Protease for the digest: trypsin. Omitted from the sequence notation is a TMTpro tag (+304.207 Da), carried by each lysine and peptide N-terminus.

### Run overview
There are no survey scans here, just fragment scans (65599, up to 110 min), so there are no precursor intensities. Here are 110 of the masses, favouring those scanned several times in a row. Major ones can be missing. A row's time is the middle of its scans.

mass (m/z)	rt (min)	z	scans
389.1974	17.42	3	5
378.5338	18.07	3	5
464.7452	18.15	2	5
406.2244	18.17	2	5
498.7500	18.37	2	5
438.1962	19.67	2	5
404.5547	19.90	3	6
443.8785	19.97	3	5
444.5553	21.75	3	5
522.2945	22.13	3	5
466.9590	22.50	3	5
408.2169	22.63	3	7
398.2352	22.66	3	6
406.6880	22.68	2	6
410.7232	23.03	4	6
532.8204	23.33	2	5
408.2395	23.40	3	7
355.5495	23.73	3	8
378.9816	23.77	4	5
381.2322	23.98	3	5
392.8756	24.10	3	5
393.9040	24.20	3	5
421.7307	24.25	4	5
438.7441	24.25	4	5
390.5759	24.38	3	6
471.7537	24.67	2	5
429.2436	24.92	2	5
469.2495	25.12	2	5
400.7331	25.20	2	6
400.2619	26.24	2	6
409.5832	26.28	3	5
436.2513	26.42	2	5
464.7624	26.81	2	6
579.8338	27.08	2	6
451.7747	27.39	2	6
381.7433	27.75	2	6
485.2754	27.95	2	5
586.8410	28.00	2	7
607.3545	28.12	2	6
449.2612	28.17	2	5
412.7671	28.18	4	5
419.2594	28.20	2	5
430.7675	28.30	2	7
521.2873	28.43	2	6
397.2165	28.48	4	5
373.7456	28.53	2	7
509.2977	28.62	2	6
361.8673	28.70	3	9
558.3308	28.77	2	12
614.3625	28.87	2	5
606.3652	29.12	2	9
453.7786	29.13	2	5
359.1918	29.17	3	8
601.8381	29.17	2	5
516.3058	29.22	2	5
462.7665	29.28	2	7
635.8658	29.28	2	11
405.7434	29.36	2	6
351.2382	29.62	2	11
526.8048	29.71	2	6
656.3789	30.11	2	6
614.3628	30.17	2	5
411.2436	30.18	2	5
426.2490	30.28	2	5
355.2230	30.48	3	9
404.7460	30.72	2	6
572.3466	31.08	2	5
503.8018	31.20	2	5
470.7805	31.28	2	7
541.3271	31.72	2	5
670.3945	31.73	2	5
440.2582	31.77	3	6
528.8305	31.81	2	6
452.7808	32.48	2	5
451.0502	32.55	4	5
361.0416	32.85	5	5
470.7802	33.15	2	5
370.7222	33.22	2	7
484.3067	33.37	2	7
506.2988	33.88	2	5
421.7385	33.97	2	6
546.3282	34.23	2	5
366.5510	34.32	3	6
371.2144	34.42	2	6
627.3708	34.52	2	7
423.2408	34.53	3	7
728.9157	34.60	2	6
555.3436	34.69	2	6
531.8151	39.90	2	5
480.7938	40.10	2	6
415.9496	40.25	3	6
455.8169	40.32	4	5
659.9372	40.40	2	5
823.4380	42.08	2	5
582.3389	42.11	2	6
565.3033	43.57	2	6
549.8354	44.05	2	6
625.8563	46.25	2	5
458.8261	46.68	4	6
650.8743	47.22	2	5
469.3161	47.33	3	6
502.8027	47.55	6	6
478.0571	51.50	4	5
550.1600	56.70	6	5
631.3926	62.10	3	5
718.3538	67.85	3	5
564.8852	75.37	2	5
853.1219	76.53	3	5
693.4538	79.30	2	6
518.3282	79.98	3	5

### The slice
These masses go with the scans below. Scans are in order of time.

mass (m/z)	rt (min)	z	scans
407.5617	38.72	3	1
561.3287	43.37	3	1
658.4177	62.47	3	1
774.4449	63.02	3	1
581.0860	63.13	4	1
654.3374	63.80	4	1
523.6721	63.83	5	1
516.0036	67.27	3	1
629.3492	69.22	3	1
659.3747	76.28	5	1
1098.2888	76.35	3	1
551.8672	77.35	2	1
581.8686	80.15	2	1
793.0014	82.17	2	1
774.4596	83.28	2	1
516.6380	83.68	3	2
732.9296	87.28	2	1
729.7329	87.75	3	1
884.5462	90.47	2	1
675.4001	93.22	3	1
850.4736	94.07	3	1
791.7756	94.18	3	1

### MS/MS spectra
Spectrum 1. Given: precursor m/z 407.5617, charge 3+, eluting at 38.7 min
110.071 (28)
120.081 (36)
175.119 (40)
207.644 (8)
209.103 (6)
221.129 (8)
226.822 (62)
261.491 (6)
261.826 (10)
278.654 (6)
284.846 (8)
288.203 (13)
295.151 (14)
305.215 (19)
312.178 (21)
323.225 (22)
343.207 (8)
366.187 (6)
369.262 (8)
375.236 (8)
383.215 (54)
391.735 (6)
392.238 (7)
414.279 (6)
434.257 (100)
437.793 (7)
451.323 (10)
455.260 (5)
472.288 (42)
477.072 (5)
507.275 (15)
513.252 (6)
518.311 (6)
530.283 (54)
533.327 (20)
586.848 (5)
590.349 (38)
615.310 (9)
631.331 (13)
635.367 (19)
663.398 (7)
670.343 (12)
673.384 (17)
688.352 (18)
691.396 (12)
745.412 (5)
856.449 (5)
Likeliest peptide: EVGTFAHR [99%]
Ions assigned: 110.071 (imm(H)), 120.081 (imm(F)), 175.119 (y1), 209.103 (internal AH), 295.151 (y2-NH3), 305.215 (cleaved tag), 312.178 (y2), 366.187 (y3-NH3), 383.215 (y3), 434.257 (b1), 513.252 (y4-NH3), 530.283 (y4), 533.327 (b2), 590.349 (b3), 631.331 (y5), 663.398 (a4), 670.343 (y6-H2O), 673.384 (b4-H2O), 688.352 (y6), 691.396 (b4)

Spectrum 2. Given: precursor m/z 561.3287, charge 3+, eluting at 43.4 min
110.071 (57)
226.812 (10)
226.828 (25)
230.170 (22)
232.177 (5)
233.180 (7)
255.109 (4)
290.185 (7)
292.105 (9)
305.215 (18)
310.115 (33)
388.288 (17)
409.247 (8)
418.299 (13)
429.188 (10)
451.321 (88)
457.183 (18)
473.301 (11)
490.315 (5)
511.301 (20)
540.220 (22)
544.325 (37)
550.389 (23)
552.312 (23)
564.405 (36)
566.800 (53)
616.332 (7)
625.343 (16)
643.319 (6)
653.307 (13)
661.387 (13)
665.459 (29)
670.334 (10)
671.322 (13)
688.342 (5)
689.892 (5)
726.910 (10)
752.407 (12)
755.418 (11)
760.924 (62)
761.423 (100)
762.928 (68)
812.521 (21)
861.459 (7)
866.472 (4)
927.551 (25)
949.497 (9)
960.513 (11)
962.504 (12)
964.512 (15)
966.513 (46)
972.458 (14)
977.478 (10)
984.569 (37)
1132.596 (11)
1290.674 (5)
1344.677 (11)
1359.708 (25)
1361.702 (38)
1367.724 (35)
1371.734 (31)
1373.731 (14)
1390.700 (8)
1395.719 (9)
Likeliest peptide: LQDREADVK [95%]
Ions assigned: 305.215 (cleaved tag), 409.247 (b4^2+), 418.299 (b1), 451.321 (y1), 511.301 (y6^2+), 550.389 (y2), 566.800 (b7^2+), 616.332 (b8^2+), 661.387 (b3), 1132.596 (b7)

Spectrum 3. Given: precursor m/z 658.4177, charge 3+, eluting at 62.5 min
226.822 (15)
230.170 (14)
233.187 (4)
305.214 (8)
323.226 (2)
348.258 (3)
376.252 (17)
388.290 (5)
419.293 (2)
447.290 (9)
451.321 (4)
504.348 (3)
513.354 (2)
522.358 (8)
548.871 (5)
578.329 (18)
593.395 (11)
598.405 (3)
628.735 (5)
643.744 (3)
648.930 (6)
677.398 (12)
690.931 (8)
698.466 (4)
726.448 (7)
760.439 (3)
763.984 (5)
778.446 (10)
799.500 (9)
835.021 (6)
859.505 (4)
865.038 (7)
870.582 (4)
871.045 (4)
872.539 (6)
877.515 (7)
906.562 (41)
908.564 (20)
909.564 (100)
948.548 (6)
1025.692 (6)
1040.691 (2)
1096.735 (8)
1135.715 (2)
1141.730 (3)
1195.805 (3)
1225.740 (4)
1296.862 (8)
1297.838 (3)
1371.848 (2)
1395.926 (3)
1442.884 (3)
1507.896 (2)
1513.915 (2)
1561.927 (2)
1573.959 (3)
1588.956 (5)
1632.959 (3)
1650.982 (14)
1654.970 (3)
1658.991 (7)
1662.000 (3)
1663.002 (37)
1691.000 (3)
Likeliest peptide: AAMVTVAKAKA [99%]
Ions assigned: 305.214 (cleaved tag), 348.258 (a1), 376.252 (b1), 419.293 (a2), 447.290 (b2), 504.348 (y2-H2O), 513.354 (y4^2+), 522.358 (y2), 548.871 (y5^2+), 578.329 (b3), 593.395 (y3), 598.405 (y6^2+), 648.930 (y7^2+), 677.398 (b4), 690.931 (b8^2+), 698.466 (y8^2+), 726.448 (b9^2+), 760.439 (b5-H2O), 763.984 (y9^2+), 778.446 (b5), 799.500 (y10^2+), 859.505 (b6-H2O), 877.515 (b6), 948.548 (b7), 1025.692 (y4), 1096.735 (y5), 1195.805 (y6), 1296.862 (y7), 1395.926 (y8)

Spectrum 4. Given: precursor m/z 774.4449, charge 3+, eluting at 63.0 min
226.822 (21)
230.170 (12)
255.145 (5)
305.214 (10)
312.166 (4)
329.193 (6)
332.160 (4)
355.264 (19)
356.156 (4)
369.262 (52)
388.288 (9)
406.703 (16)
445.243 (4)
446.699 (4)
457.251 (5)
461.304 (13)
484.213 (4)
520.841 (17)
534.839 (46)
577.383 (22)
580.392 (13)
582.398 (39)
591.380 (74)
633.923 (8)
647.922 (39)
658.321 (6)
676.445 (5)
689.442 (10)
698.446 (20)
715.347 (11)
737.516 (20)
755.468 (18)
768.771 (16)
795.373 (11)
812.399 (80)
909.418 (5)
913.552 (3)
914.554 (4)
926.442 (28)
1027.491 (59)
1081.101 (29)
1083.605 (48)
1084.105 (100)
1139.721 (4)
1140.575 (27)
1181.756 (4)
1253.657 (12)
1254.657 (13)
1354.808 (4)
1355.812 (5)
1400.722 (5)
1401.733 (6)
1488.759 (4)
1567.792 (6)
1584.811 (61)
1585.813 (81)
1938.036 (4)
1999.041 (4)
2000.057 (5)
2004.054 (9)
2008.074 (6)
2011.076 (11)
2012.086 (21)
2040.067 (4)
Likeliest peptide: KPSFLITNPGSNQGPR [99%]
Ions assigned: 255.145 (y2-NH3), 305.214 (cleaved tag), 312.166 (y3-NH3), 329.193 (y3), 332.160 (internal PSF), 356.156 (internal NPGS), 369.262 (b1^2+), 406.703 (y8^2+), 445.243 (internal PSFL), 457.251 (y4), 461.304 (b3^2+), 484.213 (internal PGSNQ), 534.839 (b4^2+), 591.380 (b5^2+), 647.922 (b6^2+), 658.321 (y6), 689.442 (b7-H2O^2+), 698.446 (b7^2+), 715.347 (y7), 737.516 (b1), 755.468 (b8^2+), 768.771 (parent-NH3^3+), 795.373 (y8-NH3), 812.399 (y8), 909.418 (y9-NH3), 926.442 (y9), 1027.491 (y10), 1140.575 (y11), 1181.756 (b5), 1253.657 (y12), 1254.657 (y12 iso1), 1400.722 (y13), 1401.733 (y13 iso1), 1567.792 (y15-NH3), 1584.811 (y15), 1585.813 (y15 iso1)

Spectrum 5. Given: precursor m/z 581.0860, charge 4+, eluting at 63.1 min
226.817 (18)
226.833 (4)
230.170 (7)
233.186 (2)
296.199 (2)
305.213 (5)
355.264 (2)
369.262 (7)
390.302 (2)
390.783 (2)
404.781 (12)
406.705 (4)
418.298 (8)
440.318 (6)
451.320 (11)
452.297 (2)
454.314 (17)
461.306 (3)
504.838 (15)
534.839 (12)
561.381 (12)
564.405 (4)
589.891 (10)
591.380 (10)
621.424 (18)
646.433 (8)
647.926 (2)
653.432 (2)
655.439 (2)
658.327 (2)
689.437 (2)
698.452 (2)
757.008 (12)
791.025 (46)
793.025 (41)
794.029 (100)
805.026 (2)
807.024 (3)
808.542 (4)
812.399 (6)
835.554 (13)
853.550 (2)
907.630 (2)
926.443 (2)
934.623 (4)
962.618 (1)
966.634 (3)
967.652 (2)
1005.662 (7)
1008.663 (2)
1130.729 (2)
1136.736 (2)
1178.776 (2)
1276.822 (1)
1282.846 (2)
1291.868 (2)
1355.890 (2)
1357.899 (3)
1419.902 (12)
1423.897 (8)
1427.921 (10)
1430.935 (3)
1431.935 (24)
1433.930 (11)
Same neutral mass as scan 4, at another charge and at about the same time. The peaks in common include scan 4's b4^2+, b5^2+, b6^2+, b7^2+, y6, y8, y8^2+ and y9.
Likeliest peptide: KPSFLITNPGSNQGPR [90%]
Ions assigned: 305.213 (cleaved tag), 369.262 (b1^2+), 406.705 (y8^2+), 452.297 (b3-H2O^2+), 461.306 (b3^2+), 534.839 (b4^2+), 591.380 (b5^2+), 647.926 (b6^2+), 658.327 (y6), 689.437 (b7-H2O^2+), 698.452 (b7^2+), 812.399 (y8), 926.443 (y9), 1276.822 (b6-H2O)

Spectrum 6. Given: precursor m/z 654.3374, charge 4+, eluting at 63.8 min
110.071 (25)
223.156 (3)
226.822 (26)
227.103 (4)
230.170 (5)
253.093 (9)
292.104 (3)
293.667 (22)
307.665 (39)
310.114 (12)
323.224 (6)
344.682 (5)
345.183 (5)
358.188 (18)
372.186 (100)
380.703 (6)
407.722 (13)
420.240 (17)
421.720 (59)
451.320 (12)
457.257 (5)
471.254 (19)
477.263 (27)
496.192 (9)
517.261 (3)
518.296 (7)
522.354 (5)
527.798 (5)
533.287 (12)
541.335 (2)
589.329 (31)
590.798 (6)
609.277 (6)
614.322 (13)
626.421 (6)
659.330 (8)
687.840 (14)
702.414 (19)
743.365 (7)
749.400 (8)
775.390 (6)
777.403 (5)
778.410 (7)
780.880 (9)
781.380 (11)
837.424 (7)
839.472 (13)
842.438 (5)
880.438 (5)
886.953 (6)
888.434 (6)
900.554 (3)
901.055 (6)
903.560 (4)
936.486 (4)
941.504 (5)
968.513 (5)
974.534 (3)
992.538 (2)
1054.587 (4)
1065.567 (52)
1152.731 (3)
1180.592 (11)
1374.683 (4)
Likeliest peptide: N(+0.98)GHEVVLWGHDPEHIATLER [98%]
Ions assigned: 110.071 (imm(H)), 227.103 (internal PE), 253.093 (internal HD), 307.665 (b3^2+), 310.114 (internal GHD), 372.186 (b4^2+), 420.240 (b1), 421.720 (b5^2+), 471.254 (b6^2+), 477.263 (b2), 496.192 (internal WGHD), 517.261 (b11^3+), 518.296 (y4), 527.798 (b7^2+), 533.287 (y9^2+), 589.329 (y5), 590.798 (y10^2+), 614.322 (b3), 659.330 (y11^2+), 687.840 (y12^2+), 702.414 (y6), 743.365 (b4), 775.390 (b11^2+), 780.880 (y13^2+), 781.380 (y13^2+ iso1), 837.424 (y14^2+), 839.472 (y7), 842.438 (b5), 886.953 (y15^2+), 888.434 (b13^2+), 936.486 (y16^2+), 941.504 (b6), 968.513 (y8), 1054.587 (b7), 1065.567 (y9), 1180.592 (y10), 1374.683 (y12)

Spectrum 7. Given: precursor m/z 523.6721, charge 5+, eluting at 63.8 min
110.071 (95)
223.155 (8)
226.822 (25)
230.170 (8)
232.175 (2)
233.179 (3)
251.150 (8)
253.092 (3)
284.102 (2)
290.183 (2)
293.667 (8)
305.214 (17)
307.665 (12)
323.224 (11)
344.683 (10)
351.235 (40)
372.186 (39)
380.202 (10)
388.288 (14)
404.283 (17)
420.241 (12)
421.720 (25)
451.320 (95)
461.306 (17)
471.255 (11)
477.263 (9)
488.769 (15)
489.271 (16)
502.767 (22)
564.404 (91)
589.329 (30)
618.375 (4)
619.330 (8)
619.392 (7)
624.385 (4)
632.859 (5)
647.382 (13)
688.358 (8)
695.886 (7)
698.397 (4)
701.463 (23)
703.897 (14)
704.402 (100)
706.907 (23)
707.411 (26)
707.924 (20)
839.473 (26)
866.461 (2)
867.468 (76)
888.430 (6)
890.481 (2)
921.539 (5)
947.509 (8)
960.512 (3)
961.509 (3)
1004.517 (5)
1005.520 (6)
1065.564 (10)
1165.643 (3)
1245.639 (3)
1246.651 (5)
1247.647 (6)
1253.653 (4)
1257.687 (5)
The same neutral mass as scan 6, in a different charge state and at about the same time. The peaks in common include scan 6's b3^2+, b4^2+, b5^2+, b6^2+, b13^2+, y5, y7 and y9.
Likeliest peptide: N(+0.98)GHEVVLWGHDPEHIATLER [70%]
Ions assigned: 110.071 (imm(H)), 305.214 (cleaved tag), 307.665 (b3^2+), 372.186 (b4^2+), 420.241 (b1), 421.720 (b5^2+), 471.255 (b6^2+), 477.263 (b2), 589.329 (y5), 839.473 (y7), 888.430 (b13^2+), 1065.564 (y9)

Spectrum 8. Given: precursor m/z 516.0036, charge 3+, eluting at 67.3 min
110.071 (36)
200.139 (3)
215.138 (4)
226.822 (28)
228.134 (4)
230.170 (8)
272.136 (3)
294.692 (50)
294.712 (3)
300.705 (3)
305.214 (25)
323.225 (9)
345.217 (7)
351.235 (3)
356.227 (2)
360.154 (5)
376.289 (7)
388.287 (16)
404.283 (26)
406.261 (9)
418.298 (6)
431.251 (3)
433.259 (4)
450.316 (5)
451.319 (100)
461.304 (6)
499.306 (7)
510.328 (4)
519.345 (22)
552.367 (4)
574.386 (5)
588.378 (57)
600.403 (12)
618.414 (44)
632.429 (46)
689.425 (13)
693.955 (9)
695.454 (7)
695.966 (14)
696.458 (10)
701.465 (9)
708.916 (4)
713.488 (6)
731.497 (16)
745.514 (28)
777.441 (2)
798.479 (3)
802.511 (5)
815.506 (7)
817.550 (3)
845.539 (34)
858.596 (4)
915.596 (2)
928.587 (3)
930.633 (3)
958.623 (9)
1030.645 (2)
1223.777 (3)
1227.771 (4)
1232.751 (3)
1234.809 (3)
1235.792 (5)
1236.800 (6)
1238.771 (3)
Likeliest peptide: VLTINIHK [99%]
Ions assigned: 110.071 (imm(H)), 200.139 (internal IN-CO), 215.138 (internal LT), 228.134 (internal IN), 294.692 (y2^2+), 305.214 (cleaved tag), 351.235 (y3^2+), 376.289 (a1), 404.283 (b1), 451.319 (y1), 510.328 (parent-NH3^3+), 588.378 (y2), 600.403 (b3-H2O), 618.414 (b3), 701.465 (y3), 713.488 (b4-H2O), 731.497 (b4), 798.479 (y4-NH3), 815.506 (y4), 817.550 (a5), 845.539 (b5), 928.587 (y5), 930.633 (a6), 958.623 (b6)

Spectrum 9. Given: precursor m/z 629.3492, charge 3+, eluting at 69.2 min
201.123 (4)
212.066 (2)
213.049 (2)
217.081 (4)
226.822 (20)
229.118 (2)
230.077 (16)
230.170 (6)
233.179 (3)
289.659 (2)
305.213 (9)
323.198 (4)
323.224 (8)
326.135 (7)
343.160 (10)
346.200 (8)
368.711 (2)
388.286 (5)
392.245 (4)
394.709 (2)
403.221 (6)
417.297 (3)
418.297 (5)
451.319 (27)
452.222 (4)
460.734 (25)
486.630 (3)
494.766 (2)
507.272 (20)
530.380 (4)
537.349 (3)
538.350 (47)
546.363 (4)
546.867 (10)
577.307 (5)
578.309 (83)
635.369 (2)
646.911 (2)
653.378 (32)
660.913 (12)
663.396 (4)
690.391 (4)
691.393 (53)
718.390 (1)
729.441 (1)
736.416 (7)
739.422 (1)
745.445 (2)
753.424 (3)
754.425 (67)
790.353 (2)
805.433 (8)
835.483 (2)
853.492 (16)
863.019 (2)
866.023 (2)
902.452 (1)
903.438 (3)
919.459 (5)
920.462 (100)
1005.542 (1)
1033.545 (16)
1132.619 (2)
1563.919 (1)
Likeliest peptide: SDALNDLVTDSK [99%]
Ions assigned: 201.123 (internal VT), 217.081 (internal TD), 229.118 (internal DL), 230.077 (internal ND), 305.213 (cleaved tag), 343.160 (internal LND), 368.711 (y4-H2O^2+), 392.245 (b1), 451.319 (y1), 507.272 (b2), 538.350 (y2), 578.309 (b3), 635.369 (y3-H2O), 653.378 (y3), 663.396 (a4), 690.391 (y10^2+), 691.393 (b4), 736.416 (y4-H2O), 754.425 (y4), 805.433 (b5), 835.483 (y5-H2O), 853.492 (y5), 902.452 (b6-H2O), 903.438 (b6-NH3), 920.462 (b6), 1033.545 (b7), 1132.619 (b8)

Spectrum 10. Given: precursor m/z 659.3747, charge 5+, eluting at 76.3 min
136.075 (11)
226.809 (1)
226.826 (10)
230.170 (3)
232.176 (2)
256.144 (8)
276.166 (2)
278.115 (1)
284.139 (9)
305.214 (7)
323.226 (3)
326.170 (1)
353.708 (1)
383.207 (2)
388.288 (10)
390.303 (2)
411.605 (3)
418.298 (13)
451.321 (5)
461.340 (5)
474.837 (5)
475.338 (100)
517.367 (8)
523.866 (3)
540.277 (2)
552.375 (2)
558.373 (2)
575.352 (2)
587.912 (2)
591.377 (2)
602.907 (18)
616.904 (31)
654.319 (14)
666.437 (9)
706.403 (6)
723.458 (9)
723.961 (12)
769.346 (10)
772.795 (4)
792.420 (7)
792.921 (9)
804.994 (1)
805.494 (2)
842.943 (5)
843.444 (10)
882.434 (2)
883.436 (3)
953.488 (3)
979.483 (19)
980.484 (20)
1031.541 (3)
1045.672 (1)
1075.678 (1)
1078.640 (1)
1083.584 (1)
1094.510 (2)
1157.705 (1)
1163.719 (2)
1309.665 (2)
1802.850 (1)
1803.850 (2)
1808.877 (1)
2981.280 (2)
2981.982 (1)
Likeliest peptide: LVKPWVGGYTGKDPLDNTYTR [99%]
Ions assigned: 136.075 (imm(Y)), 256.144 (internal PW-CO), 276.166 (y2), 278.115 (internal GGY), 284.139 (internal PW), 305.214 (cleaved tag), 326.170 (internal DPL), 383.207 (internal PWV), 390.303 (a1), 418.298 (b1), 475.338 (b3^2+), 517.367 (b2), 523.866 (b4^2+), 540.277 (y4), 591.377 (internal TGK), 616.904 (b5^2+), 654.319 (y5), 666.437 (b6^2+), 706.403 (internal TGKD), 723.458 (b8^2+), 723.961 (b8^2+ iso1), 769.346 (y6), 792.420 (y11^2+), 792.921 (y11^2+ iso1), 804.994 (b9^2+), 805.494 (b9^2+ iso1), 842.943 (y12^2+), 843.444 (y12^2+ iso1), 882.434 (y7), 883.436 (y7 iso1), 979.483 (y8), 980.484 (y8 iso1), 1094.510 (y9)

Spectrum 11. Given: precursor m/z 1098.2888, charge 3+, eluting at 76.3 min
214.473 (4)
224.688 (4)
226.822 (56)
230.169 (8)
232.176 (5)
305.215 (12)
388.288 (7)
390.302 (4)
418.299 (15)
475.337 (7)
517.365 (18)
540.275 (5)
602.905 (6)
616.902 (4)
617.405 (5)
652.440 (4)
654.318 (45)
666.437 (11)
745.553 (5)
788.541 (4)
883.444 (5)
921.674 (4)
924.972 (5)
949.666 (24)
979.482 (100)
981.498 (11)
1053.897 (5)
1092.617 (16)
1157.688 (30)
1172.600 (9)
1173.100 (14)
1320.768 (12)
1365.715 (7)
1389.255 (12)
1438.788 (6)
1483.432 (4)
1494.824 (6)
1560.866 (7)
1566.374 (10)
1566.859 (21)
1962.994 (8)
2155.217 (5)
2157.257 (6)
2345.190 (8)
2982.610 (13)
The same neutral mass as scan 10, at another charge and at about the same time. Recurring here: scan 10's b1, b2, b3^2+, b5^2+, b6^2+, y4, y5 and y8.
Likeliest peptide: LVKPWVGGYTGKDPLDNTYTR [90%]
Ions assigned: 305.215 (cleaved tag), 390.302 (a1), 418.299 (b1), 475.337 (b3^2+), 517.365 (b2), 540.275 (y4), 616.902 (b5^2+), 617.405 (b5^2+ iso1), 654.318 (y5), 666.437 (b6^2+), 921.674 (a3), 949.666 (b3), 979.482 (y8), 981.498 (y15^2+), 1092.617 (parent-NH3^3+), 1157.688 (b13^2+), 1172.600 (y18^2+), 1173.100 (y18^2+ iso1)

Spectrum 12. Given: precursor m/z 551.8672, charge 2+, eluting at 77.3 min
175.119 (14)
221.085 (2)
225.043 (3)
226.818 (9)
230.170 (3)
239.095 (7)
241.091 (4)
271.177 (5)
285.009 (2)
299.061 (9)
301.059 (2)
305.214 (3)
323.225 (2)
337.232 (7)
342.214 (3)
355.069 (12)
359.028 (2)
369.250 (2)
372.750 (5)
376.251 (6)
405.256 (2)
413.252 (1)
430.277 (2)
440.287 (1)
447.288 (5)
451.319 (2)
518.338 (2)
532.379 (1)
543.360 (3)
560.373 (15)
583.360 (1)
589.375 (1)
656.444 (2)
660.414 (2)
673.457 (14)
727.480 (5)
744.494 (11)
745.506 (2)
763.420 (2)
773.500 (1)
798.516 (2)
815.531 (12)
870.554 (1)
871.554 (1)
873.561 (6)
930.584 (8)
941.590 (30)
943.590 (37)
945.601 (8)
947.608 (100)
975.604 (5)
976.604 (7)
Likeliest peptide: AALLAALR [99%]
Ions assigned: 175.119 (y1), 271.177 (y2-NH3), 305.214 (cleaved tag), 342.214 (y3-NH3), 369.250 (internal ALLA), 376.251 (b1), 413.252 (y4-NH3), 430.277 (y4), 447.288 (b2), 532.379 (a3), 543.360 (y5), 560.373 (b3), 656.444 (y6), 673.457 (b4), 727.480 (y7), 744.494 (b5), 815.531 (b6)

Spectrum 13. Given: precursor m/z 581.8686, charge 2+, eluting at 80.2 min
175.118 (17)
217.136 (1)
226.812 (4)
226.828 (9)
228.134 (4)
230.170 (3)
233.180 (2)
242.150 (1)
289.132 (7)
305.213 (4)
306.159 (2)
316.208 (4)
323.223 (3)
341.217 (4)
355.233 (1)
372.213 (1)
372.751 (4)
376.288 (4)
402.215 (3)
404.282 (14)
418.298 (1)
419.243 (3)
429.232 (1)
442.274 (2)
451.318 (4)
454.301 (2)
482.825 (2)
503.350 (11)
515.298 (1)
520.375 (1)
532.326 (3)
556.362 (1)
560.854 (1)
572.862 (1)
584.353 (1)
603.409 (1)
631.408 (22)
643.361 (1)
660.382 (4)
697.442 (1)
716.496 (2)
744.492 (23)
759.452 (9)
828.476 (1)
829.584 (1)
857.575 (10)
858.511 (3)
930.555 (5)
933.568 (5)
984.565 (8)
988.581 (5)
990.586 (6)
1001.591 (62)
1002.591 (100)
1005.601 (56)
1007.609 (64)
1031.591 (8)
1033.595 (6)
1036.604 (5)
Likeliest peptide: VVQLLMR [99%]
Ions assigned: 175.118 (y1), 289.132 (y2-NH3), 305.213 (cleaved tag), 306.159 (y2), 341.217 (internal VQL), 355.233 (internal QLL), 376.288 (a1), 402.215 (y3-NH3), 404.282 (b1), 419.243 (y3), 454.301 (internal VQLL), 503.350 (b2), 515.298 (y4-NH3), 532.326 (y4), 572.862 (parent-H2O^2+), 603.409 (a3), 631.408 (b3), 643.361 (y5-NH3), 660.382 (y5), 716.496 (a4), 744.492 (b4), 759.452 (y6), 829.584 (a5), 857.575 (b5)

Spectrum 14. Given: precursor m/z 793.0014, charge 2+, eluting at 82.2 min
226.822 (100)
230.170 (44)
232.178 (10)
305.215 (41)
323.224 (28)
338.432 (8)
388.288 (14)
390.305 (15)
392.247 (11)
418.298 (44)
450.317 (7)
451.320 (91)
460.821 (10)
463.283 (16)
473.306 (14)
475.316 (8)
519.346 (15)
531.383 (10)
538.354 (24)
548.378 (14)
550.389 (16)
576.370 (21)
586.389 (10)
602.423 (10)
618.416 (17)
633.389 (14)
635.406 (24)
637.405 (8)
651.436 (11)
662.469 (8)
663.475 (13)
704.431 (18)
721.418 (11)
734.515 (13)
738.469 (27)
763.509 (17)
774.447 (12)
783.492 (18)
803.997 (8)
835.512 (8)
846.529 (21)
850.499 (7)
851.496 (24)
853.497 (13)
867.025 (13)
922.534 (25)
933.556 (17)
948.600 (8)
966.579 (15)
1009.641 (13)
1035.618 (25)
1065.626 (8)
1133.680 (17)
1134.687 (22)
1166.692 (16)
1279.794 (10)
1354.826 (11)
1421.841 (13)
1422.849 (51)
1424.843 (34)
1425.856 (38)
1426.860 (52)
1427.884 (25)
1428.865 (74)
Likeliest peptide: SAIGAFALVK [99%]
Ions assigned: 305.215 (cleaved tag), 392.247 (b1), 451.320 (y1), 463.283 (b2), 548.378 (a3), 550.389 (y2), 576.370 (b3), 633.389 (b4), 663.475 (y3), 704.431 (b5), 734.515 (y4), 851.496 (b6), 922.534 (b7), 1009.641 (y7), 1035.618 (b8), 1134.687 (b9)

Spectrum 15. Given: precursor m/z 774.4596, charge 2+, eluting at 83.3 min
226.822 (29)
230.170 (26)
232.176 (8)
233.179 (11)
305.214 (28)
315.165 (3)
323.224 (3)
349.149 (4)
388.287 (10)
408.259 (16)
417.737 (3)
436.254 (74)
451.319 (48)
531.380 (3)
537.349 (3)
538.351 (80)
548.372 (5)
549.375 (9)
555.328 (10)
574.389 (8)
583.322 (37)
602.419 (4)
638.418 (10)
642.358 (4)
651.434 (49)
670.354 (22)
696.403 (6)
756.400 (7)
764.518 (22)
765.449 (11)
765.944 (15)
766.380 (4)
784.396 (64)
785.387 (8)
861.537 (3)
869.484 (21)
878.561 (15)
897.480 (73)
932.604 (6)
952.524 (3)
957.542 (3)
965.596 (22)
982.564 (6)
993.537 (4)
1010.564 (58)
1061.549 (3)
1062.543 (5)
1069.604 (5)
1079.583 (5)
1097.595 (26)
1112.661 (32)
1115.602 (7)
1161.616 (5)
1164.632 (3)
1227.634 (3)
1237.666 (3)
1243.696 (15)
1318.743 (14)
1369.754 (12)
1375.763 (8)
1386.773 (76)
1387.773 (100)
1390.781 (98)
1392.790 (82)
Likeliest peptide: MFSNLLSK [99%]
Ions assigned: 305.214 (cleaved tag), 315.165 (internal SNL), 349.149 (internal FSN), 408.259 (a1), 436.254 (b1), 451.319 (y1), 538.351 (y2), 555.328 (a2), 583.322 (b2), 642.358 (a3), 651.434 (y3), 670.354 (b3), 756.400 (a4), 764.518 (y4), 765.449 (parent-H2O^2+), 765.944 (parent-NH3^2+), 766.380 (b4-H2O), 784.396 (b4), 861.537 (y5-NH3), 869.484 (a5), 878.561 (y5), 897.480 (b5), 965.596 (y6), 982.564 (a6), 993.537 (b6-NH3), 1010.564 (b6), 1069.604 (a7), 1079.583 (b7-H2O), 1097.595 (b7), 1112.661 (y7)

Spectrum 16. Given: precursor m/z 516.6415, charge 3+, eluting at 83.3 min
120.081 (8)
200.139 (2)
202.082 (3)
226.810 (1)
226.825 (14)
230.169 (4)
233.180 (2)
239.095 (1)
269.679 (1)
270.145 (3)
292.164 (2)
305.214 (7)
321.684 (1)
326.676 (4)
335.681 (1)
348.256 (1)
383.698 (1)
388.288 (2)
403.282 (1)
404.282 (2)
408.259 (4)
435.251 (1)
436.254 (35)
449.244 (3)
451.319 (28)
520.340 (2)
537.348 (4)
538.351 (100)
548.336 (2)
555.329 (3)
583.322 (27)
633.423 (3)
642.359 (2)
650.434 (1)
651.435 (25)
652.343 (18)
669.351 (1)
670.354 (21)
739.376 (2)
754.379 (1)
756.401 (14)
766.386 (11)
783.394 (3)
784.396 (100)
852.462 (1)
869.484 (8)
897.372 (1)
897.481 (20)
Same neutral mass as scan 15, at another charge and at about the same time. Shared peaks include that scan's b1, b2, b3, b4, b5, y1, y2 and y3.
Likeliest peptide: MFSNLLSK [99%]
Ions assigned: 120.081 (imm(F)), 202.082 (internal SN), 269.679 (y2^2+), 305.214 (cleaved tag), 408.259 (a1), 436.254 (b1), 451.319 (y1), 520.340 (y2-H2O), 538.351 (y2), 555.329 (a2), 583.322 (b2), 633.423 (y3-H2O), 642.359 (a3), 651.435 (y3), 652.343 (b3-H2O), 670.354 (b3), 756.401 (a4), 766.386 (b4-H2O), 784.396 (b4), 869.484 (a5), 897.481 (b5)

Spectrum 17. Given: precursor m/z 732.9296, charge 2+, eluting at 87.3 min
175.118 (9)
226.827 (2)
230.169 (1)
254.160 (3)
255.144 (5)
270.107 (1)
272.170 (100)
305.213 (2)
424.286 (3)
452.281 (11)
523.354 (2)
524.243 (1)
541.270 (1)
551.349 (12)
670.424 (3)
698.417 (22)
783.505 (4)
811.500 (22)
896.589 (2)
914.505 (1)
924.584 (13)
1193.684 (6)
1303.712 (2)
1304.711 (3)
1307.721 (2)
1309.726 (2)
Likeliest peptide: FVFIIPGDPR [99%]
Ions assigned: 175.118 (y1), 254.160 (y2-H2O), 255.144 (y2-NH3), 270.107 (internal PGD), 272.170 (y2), 305.213 (cleaved tag), 424.286 (a1), 452.281 (b1), 523.354 (a2), 524.243 (y5-NH3), 541.270 (y5), 551.349 (b2), 670.424 (a3), 698.417 (b3), 783.505 (a4), 811.500 (b4), 896.589 (a5), 914.505 (y8), 924.584 (b5), 1193.684 (b8)

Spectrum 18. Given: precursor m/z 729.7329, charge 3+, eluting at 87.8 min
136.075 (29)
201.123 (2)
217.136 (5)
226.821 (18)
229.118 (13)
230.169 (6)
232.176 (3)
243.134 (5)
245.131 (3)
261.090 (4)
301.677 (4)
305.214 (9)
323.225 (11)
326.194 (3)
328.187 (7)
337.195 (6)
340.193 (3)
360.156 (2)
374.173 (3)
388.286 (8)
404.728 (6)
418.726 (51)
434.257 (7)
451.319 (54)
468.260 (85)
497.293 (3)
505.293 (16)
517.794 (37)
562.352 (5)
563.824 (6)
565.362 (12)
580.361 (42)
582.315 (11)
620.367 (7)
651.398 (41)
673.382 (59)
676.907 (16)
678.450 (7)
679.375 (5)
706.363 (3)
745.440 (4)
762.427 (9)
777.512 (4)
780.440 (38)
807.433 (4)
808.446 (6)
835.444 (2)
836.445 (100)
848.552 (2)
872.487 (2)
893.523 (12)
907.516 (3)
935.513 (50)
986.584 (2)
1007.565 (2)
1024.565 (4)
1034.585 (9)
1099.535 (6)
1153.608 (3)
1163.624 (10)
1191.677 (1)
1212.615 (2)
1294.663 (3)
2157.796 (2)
Likeliest peptide: EAPAYVVEMIEAEK [99%]
Ions assigned: 136.075 (imm(Y)), 201.123 (internal VE-CO), 217.136 (internal MI-CO), 229.118 (internal VE), 243.134 (internal IE), 245.131 (internal MI), 261.090 (internal EM), 305.214 (cleaved tag), 328.187 (internal VVE), 360.156 (internal VEM), 374.173 (internal EMI), 434.257 (b1), 451.319 (y1), 505.293 (b2), 562.352 (y2-H2O), 580.361 (y2), 651.398 (y3), 673.382 (b4), 762.427 (y4-H2O), 780.440 (y4), 808.446 (a5), 836.445 (b5), 893.523 (y5), 907.516 (a6), 935.513 (b6), 1024.565 (y6), 1034.585 (b7), 1153.608 (y7), 1163.624 (b8), 1294.663 (b9)

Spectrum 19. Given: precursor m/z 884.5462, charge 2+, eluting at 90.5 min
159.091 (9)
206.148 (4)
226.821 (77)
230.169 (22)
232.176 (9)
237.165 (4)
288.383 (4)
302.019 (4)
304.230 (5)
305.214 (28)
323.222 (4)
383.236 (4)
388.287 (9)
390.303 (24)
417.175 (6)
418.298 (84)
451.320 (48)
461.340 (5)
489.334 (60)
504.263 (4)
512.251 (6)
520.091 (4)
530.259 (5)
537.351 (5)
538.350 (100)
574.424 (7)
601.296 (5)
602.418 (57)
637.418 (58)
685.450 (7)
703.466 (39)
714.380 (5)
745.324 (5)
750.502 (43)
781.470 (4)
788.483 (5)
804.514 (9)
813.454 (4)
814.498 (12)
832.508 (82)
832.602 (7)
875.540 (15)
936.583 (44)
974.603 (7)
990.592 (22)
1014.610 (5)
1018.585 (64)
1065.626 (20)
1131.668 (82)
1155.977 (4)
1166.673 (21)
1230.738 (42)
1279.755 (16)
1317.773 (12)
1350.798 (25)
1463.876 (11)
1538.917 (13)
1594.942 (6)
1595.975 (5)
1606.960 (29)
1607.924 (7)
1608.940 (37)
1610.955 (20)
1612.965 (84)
Likeliest peptide: LALTEWLVSK [99%]
Ions assigned: 159.091 (imm(W)), 305.214 (cleaved tag), 390.303 (a1), 417.175 (internal TEW), 418.298 (b1), 451.320 (y1), 461.340 (a2), 489.334 (b2), 530.259 (internal LTEW), 538.350 (y2), 574.424 (a3), 602.418 (b3), 637.418 (y3), 685.450 (b4-H2O), 703.466 (b4), 750.502 (y4), 804.514 (a5), 814.498 (b5-H2O), 832.508 (b5), 875.540 (parent-H2O^2+), 936.583 (y5), 990.592 (a6), 1018.585 (b6), 1065.626 (y6), 1131.668 (b7), 1166.673 (y7), 1230.738 (b8), 1279.755 (y8), 1317.773 (b9), 1350.798 (y9)

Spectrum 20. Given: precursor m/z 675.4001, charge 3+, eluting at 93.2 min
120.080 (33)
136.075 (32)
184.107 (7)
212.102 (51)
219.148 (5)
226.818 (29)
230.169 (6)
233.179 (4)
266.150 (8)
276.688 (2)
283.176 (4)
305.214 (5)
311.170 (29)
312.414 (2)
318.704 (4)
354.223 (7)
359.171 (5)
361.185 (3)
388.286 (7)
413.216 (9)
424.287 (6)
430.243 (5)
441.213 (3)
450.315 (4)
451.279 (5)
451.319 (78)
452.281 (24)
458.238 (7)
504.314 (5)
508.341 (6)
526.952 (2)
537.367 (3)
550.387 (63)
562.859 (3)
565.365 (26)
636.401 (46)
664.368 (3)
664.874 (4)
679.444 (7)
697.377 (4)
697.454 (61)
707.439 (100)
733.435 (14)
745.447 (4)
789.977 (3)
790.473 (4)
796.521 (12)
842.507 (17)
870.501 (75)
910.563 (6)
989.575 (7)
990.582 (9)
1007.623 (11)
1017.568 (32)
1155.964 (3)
Likeliest peptide: FIAAYFPNVFVK [99%]
Ions assigned: 120.080 (imm(F)), 136.075 (imm(Y)), 184.107 (internal PN-CO), 212.102 (internal PN), 305.214 (cleaved tag), 311.170 (internal PNV), 359.171 (internal FPN), 361.185 (internal NVF), 424.287 (a1), 451.319 (y1), 452.281 (b1), 458.238 (internal FPNV), 504.314 (y6^2+), 537.367 (a2), 550.387 (y2), 565.365 (b2), 636.401 (b3), 679.444 (y3-H2O), 697.454 (y3), 707.439 (b4), 796.521 (y4), 842.507 (a5), 870.501 (b5), 910.563 (y5), 989.575 (a6), 990.582 (y6-NH3), 1007.623 (y6), 1017.568 (b6)

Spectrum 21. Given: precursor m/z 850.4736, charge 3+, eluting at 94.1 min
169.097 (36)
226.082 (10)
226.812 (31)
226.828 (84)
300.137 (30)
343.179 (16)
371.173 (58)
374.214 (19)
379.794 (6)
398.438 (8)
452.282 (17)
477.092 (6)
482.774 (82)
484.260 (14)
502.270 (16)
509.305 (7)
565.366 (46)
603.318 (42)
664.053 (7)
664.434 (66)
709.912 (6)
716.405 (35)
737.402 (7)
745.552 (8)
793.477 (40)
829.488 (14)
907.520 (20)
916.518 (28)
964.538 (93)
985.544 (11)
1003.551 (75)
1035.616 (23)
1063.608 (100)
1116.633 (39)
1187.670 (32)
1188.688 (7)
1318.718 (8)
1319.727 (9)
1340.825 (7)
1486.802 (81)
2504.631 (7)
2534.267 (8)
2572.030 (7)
Likeliest peptide: FLVENGVPAMAISSLLTQAQR [99%]
Ions assigned: 169.097 (internal PA), 300.137 (internal PAM), 371.173 (internal PAMA), 374.214 (y3), 452.282 (b1), 484.260 (y4-H2O), 502.270 (y4), 565.366 (b2), 603.318 (y5), 664.434 (b3), 716.405 (y6), 793.477 (b4), 829.488 (y7), 907.520 (b5), 916.518 (y8), 964.538 (b6), 985.544 (y9-H2O), 1003.551 (y9), 1035.616 (a7), 1063.608 (b7), 1116.633 (y10), 1187.670 (y11), 1318.718 (y12), 1319.727 (y12 iso1), 1486.802 (y14)

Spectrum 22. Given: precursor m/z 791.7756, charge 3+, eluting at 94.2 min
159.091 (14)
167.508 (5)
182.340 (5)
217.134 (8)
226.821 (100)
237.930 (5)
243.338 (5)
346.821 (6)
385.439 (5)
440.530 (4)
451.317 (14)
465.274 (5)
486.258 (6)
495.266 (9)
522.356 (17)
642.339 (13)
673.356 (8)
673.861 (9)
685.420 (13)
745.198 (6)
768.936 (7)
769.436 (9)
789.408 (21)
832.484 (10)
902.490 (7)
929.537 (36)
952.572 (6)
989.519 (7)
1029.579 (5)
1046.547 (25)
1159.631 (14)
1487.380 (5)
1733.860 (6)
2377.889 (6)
Likeliest peptide: SSYFLSGIWVPFYAK [99%]
Ions assigned: 159.091 (imm(W)), 451.317 (y1), 465.274 (y5^2+), 522.356 (y2), 642.339 (b3), 685.420 (y3), 789.408 (b4), 832.484 (y4), 902.490 (b5), 929.537 (y5), 989.519 (b6), 1046.547 (b7), 1159.631 (b8)

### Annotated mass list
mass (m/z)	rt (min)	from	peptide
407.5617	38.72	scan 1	EVGTFAHR
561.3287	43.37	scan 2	LQDREADVK
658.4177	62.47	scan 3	AAMVTVAKAKA
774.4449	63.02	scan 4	KPSFLITNPGSNQGPR
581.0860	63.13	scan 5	KPSFLITNPGSNQGPR
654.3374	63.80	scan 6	N(+0.98)GHEVVLWGHDPEHIATLER
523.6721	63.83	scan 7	N(+0.98)GHEVVLWGHDPEHIATLER (uncertain)
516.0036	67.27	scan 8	VLTINIHK
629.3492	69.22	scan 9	SDALNDLVTDSK
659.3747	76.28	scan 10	LVKPWVGGYTGKDPLDNTYTR
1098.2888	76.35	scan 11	LVKPWVGGYTGKDPLDNTYTR
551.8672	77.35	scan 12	AALLAALR
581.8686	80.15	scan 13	VVQLLMR
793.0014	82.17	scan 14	SAIGAFALVK
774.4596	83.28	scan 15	MFSNLLSK
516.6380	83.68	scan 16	MFSNLLSK
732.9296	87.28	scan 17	FVFIIPGDPR
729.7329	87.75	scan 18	EAPAYVVEMIEAEK
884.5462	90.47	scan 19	LALTEWLVSK
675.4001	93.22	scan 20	FIAAYFPNVFVK
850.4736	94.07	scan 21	FLVENGVPAMAISSLLTQAQR
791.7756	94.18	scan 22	SSYFLSGIWVPFYAK